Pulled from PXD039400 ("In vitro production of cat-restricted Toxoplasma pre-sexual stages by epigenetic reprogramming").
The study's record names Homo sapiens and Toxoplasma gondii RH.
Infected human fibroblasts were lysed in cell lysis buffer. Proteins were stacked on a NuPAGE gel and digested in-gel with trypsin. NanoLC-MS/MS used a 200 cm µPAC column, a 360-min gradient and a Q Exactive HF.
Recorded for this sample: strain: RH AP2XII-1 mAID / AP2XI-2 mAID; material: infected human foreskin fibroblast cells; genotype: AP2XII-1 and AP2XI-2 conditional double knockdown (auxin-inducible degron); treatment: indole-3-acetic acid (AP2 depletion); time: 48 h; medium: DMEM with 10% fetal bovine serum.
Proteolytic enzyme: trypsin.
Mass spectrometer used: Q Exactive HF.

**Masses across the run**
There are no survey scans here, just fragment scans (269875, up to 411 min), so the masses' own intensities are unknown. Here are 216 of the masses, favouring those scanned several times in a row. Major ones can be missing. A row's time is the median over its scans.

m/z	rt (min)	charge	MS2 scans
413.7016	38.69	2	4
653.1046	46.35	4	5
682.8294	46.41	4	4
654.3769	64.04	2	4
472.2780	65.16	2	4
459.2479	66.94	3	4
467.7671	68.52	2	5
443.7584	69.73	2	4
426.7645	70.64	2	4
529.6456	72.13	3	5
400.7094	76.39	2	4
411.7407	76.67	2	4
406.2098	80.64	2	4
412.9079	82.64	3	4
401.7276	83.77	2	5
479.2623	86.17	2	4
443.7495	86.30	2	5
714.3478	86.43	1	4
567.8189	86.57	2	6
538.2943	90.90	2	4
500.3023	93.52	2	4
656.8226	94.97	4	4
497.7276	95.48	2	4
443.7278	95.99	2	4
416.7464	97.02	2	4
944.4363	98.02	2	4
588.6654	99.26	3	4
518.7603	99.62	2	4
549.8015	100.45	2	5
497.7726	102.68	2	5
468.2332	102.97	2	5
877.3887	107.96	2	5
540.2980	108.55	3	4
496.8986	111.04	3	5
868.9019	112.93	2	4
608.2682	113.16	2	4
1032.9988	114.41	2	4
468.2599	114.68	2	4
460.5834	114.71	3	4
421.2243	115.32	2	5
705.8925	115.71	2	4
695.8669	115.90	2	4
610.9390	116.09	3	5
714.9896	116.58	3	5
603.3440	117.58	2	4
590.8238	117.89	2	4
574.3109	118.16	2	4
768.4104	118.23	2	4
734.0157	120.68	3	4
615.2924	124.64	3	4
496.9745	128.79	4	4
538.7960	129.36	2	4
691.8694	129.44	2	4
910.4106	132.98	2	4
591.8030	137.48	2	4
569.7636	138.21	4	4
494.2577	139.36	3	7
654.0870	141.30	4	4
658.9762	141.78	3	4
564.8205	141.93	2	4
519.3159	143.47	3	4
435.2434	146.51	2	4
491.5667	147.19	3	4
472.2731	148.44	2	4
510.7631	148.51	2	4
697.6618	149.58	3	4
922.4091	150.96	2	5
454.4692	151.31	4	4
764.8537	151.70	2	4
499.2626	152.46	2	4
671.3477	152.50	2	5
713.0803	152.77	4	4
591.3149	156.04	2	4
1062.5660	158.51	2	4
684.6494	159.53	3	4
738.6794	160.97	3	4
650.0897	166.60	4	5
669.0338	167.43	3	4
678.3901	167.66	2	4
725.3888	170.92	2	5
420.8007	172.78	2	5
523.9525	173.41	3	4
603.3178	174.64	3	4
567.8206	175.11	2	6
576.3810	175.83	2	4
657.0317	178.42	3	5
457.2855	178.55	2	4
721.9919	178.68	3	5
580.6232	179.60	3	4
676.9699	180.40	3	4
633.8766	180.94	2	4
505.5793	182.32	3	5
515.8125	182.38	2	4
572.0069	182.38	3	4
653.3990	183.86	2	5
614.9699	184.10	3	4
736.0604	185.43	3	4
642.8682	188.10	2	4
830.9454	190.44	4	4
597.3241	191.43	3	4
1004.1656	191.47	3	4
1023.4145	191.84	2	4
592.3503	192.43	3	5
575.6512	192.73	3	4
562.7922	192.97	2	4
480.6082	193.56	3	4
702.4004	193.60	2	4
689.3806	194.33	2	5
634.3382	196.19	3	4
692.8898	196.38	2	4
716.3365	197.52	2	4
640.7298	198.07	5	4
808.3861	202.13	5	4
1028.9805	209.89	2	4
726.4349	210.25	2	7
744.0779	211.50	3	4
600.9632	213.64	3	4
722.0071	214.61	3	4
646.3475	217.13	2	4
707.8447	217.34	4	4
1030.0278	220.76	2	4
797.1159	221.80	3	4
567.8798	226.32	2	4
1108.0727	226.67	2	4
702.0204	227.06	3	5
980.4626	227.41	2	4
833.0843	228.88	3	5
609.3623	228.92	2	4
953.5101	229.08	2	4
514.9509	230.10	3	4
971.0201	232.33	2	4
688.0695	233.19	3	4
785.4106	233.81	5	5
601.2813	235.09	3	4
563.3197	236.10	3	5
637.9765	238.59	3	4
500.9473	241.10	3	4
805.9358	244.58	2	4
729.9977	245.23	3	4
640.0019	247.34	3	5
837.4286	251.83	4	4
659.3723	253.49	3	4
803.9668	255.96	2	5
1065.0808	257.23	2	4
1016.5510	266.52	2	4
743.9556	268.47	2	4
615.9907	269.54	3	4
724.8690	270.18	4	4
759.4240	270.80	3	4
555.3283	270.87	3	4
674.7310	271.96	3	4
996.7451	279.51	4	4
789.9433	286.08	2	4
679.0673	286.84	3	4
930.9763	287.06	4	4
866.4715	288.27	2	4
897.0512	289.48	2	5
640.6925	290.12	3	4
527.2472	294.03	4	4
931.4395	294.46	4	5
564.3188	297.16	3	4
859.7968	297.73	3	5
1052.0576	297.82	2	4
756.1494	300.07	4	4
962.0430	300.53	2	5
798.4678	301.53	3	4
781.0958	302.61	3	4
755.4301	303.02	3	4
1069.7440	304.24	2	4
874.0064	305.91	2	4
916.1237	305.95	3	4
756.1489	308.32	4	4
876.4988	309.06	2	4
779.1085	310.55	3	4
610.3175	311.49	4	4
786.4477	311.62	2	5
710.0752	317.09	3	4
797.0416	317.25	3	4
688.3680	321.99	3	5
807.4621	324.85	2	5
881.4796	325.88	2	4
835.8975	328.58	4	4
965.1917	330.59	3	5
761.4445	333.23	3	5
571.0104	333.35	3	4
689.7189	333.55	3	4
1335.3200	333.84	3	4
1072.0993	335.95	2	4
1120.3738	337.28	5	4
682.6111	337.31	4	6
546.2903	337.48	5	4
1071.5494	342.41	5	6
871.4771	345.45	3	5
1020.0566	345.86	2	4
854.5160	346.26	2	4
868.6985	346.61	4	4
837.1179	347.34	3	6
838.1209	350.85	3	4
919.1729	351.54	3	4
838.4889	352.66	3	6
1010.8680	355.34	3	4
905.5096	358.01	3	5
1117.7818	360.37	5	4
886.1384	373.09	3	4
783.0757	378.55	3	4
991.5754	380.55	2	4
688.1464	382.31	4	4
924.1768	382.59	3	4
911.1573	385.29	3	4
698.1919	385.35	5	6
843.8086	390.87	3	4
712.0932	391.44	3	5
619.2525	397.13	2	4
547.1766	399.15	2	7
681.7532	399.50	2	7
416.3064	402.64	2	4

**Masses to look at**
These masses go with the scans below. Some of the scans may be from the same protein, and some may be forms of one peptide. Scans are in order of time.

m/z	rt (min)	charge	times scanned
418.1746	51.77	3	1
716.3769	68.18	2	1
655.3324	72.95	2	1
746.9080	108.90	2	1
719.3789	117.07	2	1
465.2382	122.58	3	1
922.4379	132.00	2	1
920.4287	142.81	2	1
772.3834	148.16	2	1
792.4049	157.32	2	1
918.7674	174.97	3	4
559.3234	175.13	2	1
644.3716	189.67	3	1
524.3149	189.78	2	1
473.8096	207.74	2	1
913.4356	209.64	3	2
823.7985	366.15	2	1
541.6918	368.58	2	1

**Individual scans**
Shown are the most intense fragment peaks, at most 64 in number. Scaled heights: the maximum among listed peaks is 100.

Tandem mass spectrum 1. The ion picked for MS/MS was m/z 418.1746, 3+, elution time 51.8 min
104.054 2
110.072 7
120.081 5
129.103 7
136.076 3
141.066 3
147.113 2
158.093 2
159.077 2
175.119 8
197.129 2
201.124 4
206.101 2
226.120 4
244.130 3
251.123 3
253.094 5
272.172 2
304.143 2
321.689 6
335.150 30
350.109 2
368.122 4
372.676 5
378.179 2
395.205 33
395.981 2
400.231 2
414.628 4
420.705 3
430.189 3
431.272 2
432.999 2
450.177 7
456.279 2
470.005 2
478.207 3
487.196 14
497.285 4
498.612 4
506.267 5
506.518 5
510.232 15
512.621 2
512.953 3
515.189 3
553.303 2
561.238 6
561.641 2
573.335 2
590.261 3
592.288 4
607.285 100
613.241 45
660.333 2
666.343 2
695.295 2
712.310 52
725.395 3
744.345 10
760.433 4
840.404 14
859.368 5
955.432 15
Interpretation: MFDDHPDYGR (0.99)
Protein: Putative U2 snRNP auxiliary factor (BN1205_060320, B9PVY0, Toxoplasma gondii)
Peak assignments: 104.054: imm. M; 110.072: imm. H; 120.081: imm. F; 136.076: imm. Y; 158.093: y1-NH3; 175.119: y1; 251.123: a2; 253.094: internal-DH; 304.143: y5^2; 368.122: internal-DDH; 372.676: y6^2; 378.179: y3-NH3; 395.205: y3; 430.189: y7^2; 510.232: y4; 515.189: internal-FDDH; 561.238: y9^2; 590.261: y5-NH3; 607.285: y5; 744.345: y6; 859.368: y7
Likely interfering peptide: ADLDKVYDC[Carbamidomethyl]R (3+), giving 335.150: y2; 450.177: y3; 613.241: y4; 712.310: y5; 840.404: y6; 955.432: y7

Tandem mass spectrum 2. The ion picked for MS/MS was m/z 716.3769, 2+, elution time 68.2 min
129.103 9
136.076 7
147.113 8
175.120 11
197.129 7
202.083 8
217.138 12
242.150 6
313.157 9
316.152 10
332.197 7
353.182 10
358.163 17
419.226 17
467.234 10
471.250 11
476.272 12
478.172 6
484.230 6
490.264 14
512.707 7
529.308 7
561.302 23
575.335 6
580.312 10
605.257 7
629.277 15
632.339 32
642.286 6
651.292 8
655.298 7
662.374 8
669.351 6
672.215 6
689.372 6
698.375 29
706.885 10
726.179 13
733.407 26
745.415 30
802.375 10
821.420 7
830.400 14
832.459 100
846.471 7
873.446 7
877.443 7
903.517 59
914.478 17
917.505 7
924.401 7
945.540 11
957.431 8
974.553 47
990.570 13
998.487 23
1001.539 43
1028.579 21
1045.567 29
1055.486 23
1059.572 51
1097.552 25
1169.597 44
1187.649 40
Interpretation: SNANAAGLASVTIDK (0.99)
Protein: Adaptin N terminal region domain-containing protein (BN1205_082960, B9QDX9, Toxoplasma gondii)
Peak assignments: 129.103: y1-H2O; 147.113: y1; 202.083: b2; 476.272: y4; 575.335: y5; 662.374: y6; 733.407: y7; 903.517: y9; 974.553: y10
Likely interfering peptide: QLQNISLAAASGGAK (2+), giving 242.150: b2; 419.226: y5; 490.264: y6; 561.302: y7; 632.339: y8; 832.459: y10; 945.540: y11

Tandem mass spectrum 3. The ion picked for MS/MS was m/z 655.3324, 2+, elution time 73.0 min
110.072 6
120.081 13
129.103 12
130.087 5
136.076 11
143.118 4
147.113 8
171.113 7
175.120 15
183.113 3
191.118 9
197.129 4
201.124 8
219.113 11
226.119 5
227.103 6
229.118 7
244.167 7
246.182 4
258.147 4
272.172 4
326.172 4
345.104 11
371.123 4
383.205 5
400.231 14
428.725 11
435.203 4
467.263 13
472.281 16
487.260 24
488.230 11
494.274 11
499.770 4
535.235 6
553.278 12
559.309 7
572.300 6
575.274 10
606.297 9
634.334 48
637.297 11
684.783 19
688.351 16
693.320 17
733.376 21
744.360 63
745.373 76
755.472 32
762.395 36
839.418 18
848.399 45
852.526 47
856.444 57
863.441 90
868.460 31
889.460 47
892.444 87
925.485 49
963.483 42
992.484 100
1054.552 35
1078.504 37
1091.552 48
Interpretation: AFVETQFSPAGR (0.99)
Protein: Transmembrane protein (TGVEG_267690, V4ZDU0, Toxoplasma gondii)
Peak assignments: 120.081: imm. F; 175.120: y1; 191.118: a2; 219.113: b2; 226.119: internal-PAG; 383.205: y4-NH3; 400.231: y4; 487.260: y5; 488.230: y9-NH3^2; 634.334: y6; 745.373: y7-NH3; 762.395: y7; 863.441: y8; 992.484: y9; 1091.552: y10

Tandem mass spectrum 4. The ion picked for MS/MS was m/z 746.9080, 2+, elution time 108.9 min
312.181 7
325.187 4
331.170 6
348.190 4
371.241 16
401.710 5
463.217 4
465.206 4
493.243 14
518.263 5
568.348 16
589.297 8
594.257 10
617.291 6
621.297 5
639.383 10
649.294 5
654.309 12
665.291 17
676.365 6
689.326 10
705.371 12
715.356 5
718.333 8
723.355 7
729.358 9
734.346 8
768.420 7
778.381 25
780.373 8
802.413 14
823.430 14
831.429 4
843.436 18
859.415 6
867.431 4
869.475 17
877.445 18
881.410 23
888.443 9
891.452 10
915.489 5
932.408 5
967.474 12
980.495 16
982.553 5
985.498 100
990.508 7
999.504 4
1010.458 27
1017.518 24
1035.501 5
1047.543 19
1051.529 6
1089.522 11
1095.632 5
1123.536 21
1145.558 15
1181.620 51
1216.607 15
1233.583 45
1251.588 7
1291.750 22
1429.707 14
Interpretation: TPLPVPGLEAADQGK (0.99)
Protein: Adaptin N terminal region domain-containing protein (BN1205_082960, B9QDX9, Toxoplasma gondii)
Peak assignments: 493.243: y10^2; 518.263: y5; 589.297: y6; 718.333: y7; 831.429: y8; 888.443: y9; 967.474: y10-H2O; 985.498: y10; 1181.620: y12
Likely interfering peptide: LSNEGLVLAMDGSGK (2+), giving 348.190: y4; 463.217: y5; 594.257: y6; 665.291: y7; 778.381: y8; 877.445: y9

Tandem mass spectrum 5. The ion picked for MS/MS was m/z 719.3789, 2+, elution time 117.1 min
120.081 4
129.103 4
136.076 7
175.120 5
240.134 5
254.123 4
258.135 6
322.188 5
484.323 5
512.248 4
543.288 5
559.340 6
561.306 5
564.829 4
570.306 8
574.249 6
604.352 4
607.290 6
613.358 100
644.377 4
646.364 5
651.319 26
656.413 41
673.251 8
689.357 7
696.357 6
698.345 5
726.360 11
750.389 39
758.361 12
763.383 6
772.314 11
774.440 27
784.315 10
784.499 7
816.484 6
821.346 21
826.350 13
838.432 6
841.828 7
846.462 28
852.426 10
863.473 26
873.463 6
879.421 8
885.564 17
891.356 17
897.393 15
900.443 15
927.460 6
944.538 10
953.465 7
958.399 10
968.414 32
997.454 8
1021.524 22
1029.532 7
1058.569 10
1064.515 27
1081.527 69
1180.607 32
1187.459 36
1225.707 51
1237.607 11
Interpretation: ASVVW[Dioxidation]IVGQYQR (0.90)
Protein: Adaptin N terminal region domain-containing protein (BN1205_082960, B9QDX9, Toxoplasma gondii)
Peak assignments: 136.076: imm. Y; 175.120: y1; 240.134: b3-H2O; 651.319: y5; 750.389: y6; 863.473: y7; 1064.515: y8-NH3; 1180.607: y9

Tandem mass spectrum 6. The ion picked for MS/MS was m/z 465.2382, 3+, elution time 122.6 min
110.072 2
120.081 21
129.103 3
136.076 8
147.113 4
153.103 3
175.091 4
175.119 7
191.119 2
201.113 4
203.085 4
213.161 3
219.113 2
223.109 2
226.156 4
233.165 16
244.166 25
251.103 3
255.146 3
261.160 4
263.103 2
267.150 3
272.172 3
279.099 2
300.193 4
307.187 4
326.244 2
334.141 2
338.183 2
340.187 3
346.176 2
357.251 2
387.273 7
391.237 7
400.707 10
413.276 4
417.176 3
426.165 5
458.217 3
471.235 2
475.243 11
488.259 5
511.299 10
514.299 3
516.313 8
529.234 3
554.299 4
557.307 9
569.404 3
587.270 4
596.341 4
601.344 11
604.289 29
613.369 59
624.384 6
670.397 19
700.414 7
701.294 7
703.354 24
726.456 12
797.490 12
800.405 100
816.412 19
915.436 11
Interpretation: LFFADPVEHYR (0.99)
Protein: Adaptin N terminal region domain-containing protein (BN1205_082960, B9QDX9, Toxoplasma gondii)
Peak assignments: 110.072: imm. H; 120.081: imm. F; 136.076: imm. Y; 175.119: y1; 191.119: internal-FA-CO; 219.113: internal-FA; 233.165: a2; 261.160: b2; 334.141: internal-FAD; 338.183: y2; 400.707: y6^2; 458.217: y7^2; 475.243: y3; 604.289: y4; 703.354: y5; 800.405: y6; 915.436: y7
Likely interfering peptide: MALPELVR (2+), giving 203.085: b2; 387.273: y3; 516.313: y4; 613.369: y5; 726.456: y6; 797.490: y7

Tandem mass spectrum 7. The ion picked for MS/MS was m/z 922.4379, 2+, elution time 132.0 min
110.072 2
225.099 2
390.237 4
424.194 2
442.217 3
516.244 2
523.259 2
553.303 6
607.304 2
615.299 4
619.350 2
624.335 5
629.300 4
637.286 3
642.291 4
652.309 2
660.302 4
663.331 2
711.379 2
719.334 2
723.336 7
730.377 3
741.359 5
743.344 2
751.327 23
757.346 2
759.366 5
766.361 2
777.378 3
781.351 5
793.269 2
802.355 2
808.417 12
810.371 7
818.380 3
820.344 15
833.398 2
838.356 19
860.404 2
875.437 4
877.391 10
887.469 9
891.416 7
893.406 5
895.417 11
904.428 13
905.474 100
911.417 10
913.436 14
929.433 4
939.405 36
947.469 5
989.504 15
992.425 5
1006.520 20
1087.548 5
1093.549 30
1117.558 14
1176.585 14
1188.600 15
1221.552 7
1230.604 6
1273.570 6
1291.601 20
Interpretation: no confident match

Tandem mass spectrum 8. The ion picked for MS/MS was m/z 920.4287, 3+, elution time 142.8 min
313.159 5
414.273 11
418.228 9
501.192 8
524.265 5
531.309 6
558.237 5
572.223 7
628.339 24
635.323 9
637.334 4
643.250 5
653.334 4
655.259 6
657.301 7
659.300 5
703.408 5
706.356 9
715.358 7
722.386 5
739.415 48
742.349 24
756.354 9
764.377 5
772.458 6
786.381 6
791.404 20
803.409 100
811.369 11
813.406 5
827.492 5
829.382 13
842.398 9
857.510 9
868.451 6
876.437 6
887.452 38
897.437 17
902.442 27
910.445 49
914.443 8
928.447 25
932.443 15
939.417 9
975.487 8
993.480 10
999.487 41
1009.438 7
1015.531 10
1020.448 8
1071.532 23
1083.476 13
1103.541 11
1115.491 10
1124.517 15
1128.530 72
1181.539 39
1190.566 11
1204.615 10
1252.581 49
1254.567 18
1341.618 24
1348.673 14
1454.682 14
Interpretation: KKGAEGDAGEGSTTGEGVGEDGAAELPNR (0.60) / another sequence or form (0.40)
Peak assignments: 628.339: y5; 786.381: y16^2; 914.443: p-H2O^3; 1128.530: y11

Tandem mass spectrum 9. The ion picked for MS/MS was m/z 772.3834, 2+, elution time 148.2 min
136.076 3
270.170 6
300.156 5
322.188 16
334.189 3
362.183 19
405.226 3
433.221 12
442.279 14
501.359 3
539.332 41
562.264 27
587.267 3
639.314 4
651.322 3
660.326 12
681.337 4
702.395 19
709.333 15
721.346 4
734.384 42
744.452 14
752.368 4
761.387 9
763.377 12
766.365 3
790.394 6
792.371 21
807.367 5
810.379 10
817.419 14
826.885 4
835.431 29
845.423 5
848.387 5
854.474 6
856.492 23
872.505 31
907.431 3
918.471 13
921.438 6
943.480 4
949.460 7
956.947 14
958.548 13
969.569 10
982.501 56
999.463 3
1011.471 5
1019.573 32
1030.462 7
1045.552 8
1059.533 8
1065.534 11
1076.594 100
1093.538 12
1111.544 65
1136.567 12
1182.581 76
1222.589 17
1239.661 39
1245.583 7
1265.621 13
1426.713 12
Interpretation: [Gln->pyro-Glu]-QIHAEFTPVTDFR (0.99)
Protein: Putative U2 snRNP auxiliary factor (BN1205_060320, B9PVY0, Toxoplasma gondii)
Peak assignments: 322.188: y2; 334.189: a3; 362.183: b3; 405.226: a4; 433.221: b4; 562.264: b5; 651.322: y11-H2O^2; 660.326: y11^2; 681.337: a6; 709.333: b6; 734.384: y6; 763.377: p-H2O^2; 792.371: b7-H2O; 810.379: b7; 817.419: y7-H2O; 835.431: y7; 907.431: b8; 982.501: y8; 1093.538: y9-H2O; 1111.544: y9; 1182.581: y10

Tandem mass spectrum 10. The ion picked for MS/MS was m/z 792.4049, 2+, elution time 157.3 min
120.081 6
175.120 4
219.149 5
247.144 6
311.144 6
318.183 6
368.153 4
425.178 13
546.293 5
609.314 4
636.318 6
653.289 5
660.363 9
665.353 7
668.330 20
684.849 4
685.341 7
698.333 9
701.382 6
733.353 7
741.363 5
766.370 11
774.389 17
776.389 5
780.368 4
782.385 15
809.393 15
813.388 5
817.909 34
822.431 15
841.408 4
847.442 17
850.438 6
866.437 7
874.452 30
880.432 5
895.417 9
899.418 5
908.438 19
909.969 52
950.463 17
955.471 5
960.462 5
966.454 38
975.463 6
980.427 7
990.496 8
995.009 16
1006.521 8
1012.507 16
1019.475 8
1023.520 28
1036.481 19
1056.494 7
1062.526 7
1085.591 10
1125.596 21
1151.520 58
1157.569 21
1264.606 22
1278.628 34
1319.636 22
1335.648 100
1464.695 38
Interpretation: VFALDQDQFEELK via the M+2 peak (0.90)
Protein: Adaptin N terminal region domain-containing protein (BN1205_082960, B9QDX9, Toxoplasma gondii)
Peak assignments: 120.081: imm. F; 219.149: a2; 247.144: b2; 318.183: b3; 546.293: b5; 665.353: y5; 668.330: y11^2; 733.353: y12-NH3^2; 776.389: y6-NH3; 782.385: p-H2O^2; 899.418: b8-H2O; 908.438: y7; 1019.475: y8-NH3; 1151.520: y9; 1264.606: y10; 1335.648: y11; 1464.695: y12-H2O

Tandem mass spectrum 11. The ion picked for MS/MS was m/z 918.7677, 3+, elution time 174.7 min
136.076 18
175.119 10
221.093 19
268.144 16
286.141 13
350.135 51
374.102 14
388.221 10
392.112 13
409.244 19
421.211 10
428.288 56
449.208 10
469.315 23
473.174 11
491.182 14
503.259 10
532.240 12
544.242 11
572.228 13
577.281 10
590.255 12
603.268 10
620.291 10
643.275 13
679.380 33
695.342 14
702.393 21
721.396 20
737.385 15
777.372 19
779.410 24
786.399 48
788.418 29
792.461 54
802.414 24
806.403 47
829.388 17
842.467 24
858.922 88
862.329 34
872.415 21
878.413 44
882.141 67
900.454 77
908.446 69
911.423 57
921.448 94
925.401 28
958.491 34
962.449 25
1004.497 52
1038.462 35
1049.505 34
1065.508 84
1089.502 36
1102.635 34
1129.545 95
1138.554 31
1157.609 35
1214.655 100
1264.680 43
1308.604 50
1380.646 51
Interpretation: YGEVEDM[Oxidation]VVC[Carbamidomethyl]DNIGDHIIGNVYVK (0.90)
Protein: Putative U2 snRNP auxiliary factor (BN1205_060320, B9PVY0, Toxoplasma gondii)
Peak assignments: 136.076: imm. Y; 221.093: b2; 286.141: internal-GEV; 350.135: b3; 374.102: internal-EDM[Oxidation]-H2O; 388.221: y7-NH3^2; 392.112: internal-EDM[Oxidation]; 409.244: y3; 421.211: a4; 449.208: b4; 491.182: internal-VEDM[Oxidation]; 679.380: y6; 721.396: y13^2; 792.461: y7; 858.922: y15^2; 908.446: y16^2; 1038.462: b9; 1214.655: y11

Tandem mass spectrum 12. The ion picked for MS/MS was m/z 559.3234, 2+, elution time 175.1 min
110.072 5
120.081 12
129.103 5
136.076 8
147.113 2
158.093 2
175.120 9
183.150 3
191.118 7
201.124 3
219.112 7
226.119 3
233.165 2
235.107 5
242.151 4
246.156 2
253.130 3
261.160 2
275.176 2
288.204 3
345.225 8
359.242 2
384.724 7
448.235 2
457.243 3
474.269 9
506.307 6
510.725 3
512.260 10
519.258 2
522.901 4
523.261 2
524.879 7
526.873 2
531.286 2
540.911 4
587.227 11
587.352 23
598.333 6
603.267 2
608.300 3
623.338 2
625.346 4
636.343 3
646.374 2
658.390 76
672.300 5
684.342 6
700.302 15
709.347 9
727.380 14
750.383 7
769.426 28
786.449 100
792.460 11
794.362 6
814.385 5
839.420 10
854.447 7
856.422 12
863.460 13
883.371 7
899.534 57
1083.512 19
Interpretation: AFIQALEGLR (0.99)
Protein: Transmembrane protein (TGVEG_267690, V4ZDU0, Toxoplasma gondii)
Peak assignments: 120.081: imm. F; 158.093: y1-NH3; 175.120: y1; 191.118: a2; 219.112: b2; 233.165: internal-FI-CO; 242.151: internal-IQ; 261.160: internal-FI; 288.204: y2; 345.225: y3; 384.724: y7-H2O^2; 457.243: y4-NH3; 474.269: y4; 587.352: y5; 658.390: y6; 769.426: y7-NH3; 786.449: y7; 899.534: y8

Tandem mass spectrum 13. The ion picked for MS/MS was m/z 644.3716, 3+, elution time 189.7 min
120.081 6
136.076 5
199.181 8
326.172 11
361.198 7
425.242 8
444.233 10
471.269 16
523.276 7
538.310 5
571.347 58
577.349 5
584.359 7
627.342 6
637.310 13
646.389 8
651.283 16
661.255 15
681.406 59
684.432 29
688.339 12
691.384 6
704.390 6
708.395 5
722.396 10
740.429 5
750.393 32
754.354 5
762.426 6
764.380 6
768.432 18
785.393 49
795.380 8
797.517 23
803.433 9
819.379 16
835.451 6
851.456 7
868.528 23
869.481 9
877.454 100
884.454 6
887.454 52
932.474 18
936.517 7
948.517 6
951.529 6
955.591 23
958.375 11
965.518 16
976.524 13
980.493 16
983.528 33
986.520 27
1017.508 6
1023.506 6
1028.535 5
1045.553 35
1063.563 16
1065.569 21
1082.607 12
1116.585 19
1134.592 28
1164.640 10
Interpretation: LLAAHAGGADVSALLPEVVK (0.90)
Protein: Adaptin N terminal region domain-containing protein (BN1205_082960, B9QDX9, Toxoplasma gondii)
Peak assignments: 199.181: a2; 326.172: internal-PEV; 425.242: internal-PEVV; 523.276: b12-H2O^2; 571.347: y5; 577.349: b6; 684.432: y6; 691.384: b8; 704.390: y15-H2O^2; 762.426: b9; 797.517: y7; 877.454: b10; 955.591: y9; 976.524: b11; 1045.553: b12-H2O; 1063.563: b12; 1116.585: b13-H2O; 1134.592: b13

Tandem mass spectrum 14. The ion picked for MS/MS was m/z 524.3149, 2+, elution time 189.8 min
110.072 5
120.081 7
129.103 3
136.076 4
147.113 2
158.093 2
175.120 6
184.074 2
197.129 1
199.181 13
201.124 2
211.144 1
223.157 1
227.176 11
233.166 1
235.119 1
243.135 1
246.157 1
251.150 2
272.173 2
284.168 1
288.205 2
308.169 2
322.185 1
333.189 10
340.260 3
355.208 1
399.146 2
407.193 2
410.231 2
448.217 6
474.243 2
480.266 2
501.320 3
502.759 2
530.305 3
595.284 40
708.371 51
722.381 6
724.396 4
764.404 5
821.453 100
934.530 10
Interpretation: LLLLFDSAR (0.99)
Protein: Transmembrane protein (TGVEG_267690, V4ZDU0, Toxoplasma gondii)
Peak assignments: 120.081: imm. F; 158.093: y1-NH3; 175.120: y1; 199.181: a2; 227.176: b2; 246.157: y2; 333.189: y3; 340.260: b3; 448.217: y4; 595.284: y5; 708.371: y6; 821.453: y7; 934.530: y8

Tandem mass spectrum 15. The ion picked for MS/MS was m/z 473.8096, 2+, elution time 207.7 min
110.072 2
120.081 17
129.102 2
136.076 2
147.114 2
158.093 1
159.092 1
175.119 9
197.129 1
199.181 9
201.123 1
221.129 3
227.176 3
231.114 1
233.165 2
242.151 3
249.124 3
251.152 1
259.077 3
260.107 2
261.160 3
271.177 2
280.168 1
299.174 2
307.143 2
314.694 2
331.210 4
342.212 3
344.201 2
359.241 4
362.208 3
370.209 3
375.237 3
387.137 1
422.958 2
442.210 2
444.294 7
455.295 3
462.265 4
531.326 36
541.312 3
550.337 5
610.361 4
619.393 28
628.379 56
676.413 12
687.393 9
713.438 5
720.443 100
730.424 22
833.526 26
Interpretation: LLTFLALR (0.85) / another sequence or form (0.15)
Protein: Adaptin N terminal region domain-containing protein (BN1205_082960, B9QDX9, Toxoplasma gondii)
Peak assignments: 120.081: imm. F; 158.093: y1-NH3; 175.119: y1; 199.181: a2; 221.129: internal-TF-CO; 227.176: b2; 231.114: internal-TF-H2O; 233.165: internal-FL-CO; 249.124: internal-TF; 261.160: internal-FL; 271.177: y2-NH3; 342.212: y3-NH3; 359.241: y3; 362.208: internal-LTF; 455.295: y4-NH3; 619.393: y5; 720.443: y6; 833.526: y7

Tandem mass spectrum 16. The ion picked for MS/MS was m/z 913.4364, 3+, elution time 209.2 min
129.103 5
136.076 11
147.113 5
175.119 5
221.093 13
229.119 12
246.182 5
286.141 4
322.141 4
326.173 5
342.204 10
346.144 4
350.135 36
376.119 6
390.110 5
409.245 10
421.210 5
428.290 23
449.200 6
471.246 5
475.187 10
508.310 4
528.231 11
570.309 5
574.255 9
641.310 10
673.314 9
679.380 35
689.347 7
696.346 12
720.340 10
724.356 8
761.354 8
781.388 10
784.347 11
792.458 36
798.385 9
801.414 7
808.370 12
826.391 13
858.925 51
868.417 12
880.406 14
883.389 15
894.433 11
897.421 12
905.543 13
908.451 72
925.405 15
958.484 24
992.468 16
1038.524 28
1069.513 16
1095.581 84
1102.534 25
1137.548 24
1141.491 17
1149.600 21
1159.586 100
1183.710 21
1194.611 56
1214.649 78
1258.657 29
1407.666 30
Compared with scan 11, this peptide measures about 15.99 Da lighter. Recurring here: that scan's b3, b4, y3, y6, y7, y11, y15^2 and y16^2.
Interpretation: YGEVEDMVVC[Carbamidomethyl]DNIGDHIIGNVYVK (0.99)
Protein: Putative U2 snRNP auxiliary factor (BN1205_060320, B9PVY0, Toxoplasma gondii)
Peak assignments: 129.103: y1-H2O; 136.076: imm. Y; 147.113: y1; 221.093: b2; 246.182: y2; 286.141: internal-GEV; 322.141: a3; 346.144: internal-DMV; 350.135: b3; 376.119: internal-EDM; 390.110: internal-C[Carbamidomethyl]DN; 409.245: y3; 421.210: a4; 449.200: b4; 475.187: internal-VEDM; 508.310: y4; 570.309: y10-H2O^2; 679.380: y6; 792.458: y7; 858.925: y15^2; 905.543: y8; 908.451: y16^2; 1214.649: y11
Likely interfering peptide: SDPDLLTVQAGSLVPLAK (2+), giving 428.290: y4; 528.231: b5; 641.310: b6; 1183.710: y12

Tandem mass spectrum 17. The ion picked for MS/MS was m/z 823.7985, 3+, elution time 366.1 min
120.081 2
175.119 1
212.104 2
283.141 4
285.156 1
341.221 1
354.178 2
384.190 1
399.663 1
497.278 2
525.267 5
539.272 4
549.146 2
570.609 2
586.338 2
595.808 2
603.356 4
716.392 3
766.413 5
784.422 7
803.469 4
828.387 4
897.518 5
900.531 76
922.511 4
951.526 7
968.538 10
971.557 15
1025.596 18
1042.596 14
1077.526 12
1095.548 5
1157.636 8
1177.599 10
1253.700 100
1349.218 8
Interpretation: TPQGLSSLLAFVPNAAPLSPALFR via the M+2 peak (0.99)
Protein: Transmembrane protein (TGVEG_267690, V4ZDU0, Toxoplasma gondii)
Peak assignments: 120.081: imm. F; 175.119: y1; 212.104: internal-PN; 283.141: internal-PQG; 354.178: internal-PNAA; 384.190: b4; 497.278: b5; 586.338: y5-NH3; 603.356: y5; 766.413: b8-H2O; 784.422: b8; 803.469: y7; 897.518: b9; 900.531: y8; 951.526: b10-NH3; 968.538: b10; 971.557: y9; 1025.596: y10-NH3; 1042.596: y10; 1253.700: y12

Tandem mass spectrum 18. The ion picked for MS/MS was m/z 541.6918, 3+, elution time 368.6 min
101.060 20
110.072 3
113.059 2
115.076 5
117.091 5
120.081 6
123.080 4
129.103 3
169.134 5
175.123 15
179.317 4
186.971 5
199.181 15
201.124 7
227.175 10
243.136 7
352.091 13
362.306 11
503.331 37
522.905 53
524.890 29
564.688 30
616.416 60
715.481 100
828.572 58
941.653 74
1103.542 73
Interpretation: LLEVVQLLVISLKR (0.90)
Protein: Adaptin N terminal region domain-containing protein (BN1205_082960, B9QDX9, Toxoplasma gondii)
Peak assignments: 199.181: a2; 201.124: internal-IS; 227.175: b2; 243.136: internal-LE; 503.331: y4; 616.416: y5; 715.481: y6; 828.572: y7; 941.653: y8

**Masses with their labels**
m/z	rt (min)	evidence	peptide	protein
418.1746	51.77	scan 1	MFDDHPDYGR	Putative U2 snRNP auxiliary factor (B9PVY0)
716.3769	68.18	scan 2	SNANAAGLASVTIDK	Adaptin N terminal region domain-containing protein (B9QDX9)
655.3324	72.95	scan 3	AFVETQFSPAGR	Transmembrane protein (V4ZDU0)
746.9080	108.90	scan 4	TPLPVPGLEAADQGK	Adaptin N terminal region domain-containing protein (B9QDX9)
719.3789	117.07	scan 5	ASVVW[Dioxidation]IVGQYQR	Adaptin N terminal region domain-containing protein (B9QDX9)
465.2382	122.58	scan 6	LFFADPVEHYR	Adaptin N terminal region domain-containing protein (B9QDX9)
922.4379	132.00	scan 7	unknown	-
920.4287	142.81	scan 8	KKGAEGDAGEGSTTGEGVGEDGAAELPNR (uncertain)	-
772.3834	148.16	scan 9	[Gln->pyro-Glu]-QIHAEFTPVTDFR	Putative U2 snRNP auxiliary factor (B9PVY0)
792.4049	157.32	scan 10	VFALDQDQFEELK via the M+2 peak	Adaptin N terminal region domain-containing protein (B9QDX9)
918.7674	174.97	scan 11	YGEVEDM[Oxidation]VVC[Carbamidomethyl]DNIGDHIIGNVYVK	Putative U2 snRNP auxiliary factor (B9PVY0)
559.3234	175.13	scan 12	AFIQALEGLR	Transmembrane protein (V4ZDU0)
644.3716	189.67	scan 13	LLAAHAGGADVSALLPEVVK	Adaptin N terminal region domain-containing protein (B9QDX9)
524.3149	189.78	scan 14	LLLLFDSAR	Transmembrane protein (V4ZDU0)
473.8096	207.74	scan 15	LLTFLALR	Adaptin N terminal region domain-containing protein (B9QDX9)
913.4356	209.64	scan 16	YGEVEDMVVC[Carbamidomethyl]DNIGDHIIGNVYVK	Putative U2 snRNP auxiliary factor (B9PVY0)
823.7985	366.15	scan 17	TPQGLSSLLAFVPNAAPLSPALFR via the M+2 peak	Transmembrane protein (V4ZDU0)
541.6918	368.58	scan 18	LLEVVQLLVISLKR	Adaptin N terminal region domain-containing protein (B9QDX9)

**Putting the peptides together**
- Scans 1, 9, 11 and 16: 3 peptides of Putative U2 snRNP auxiliary factor (BN1205_060320, B9PVY0, Toxoplasma gondii). These scans cover residues 93-116, 139-151 and 189-198 of its 254 residues.
- Scans 2, 4, 5, 6, 10, 13, 15 and 18: 8 peptides of Adaptin N terminal region domain-containing protein (BN1205_082960, B9QDX9, Toxoplasma gondii). These scans cover residues 65-84, 143-156, 176-188, 256-270, 317-327, 373-387, 547-554 and 627-638 of its 1202 residues.
- Scans 3, 12, 14 and 17: 4 peptides of Transmembrane protein (TGVEG_267690, V4ZDU0, Toxoplasma gondii). These scans cover residues 1120-1131, 1279-1302, 1577-1586 and 1771-1779 of its 1921 residues.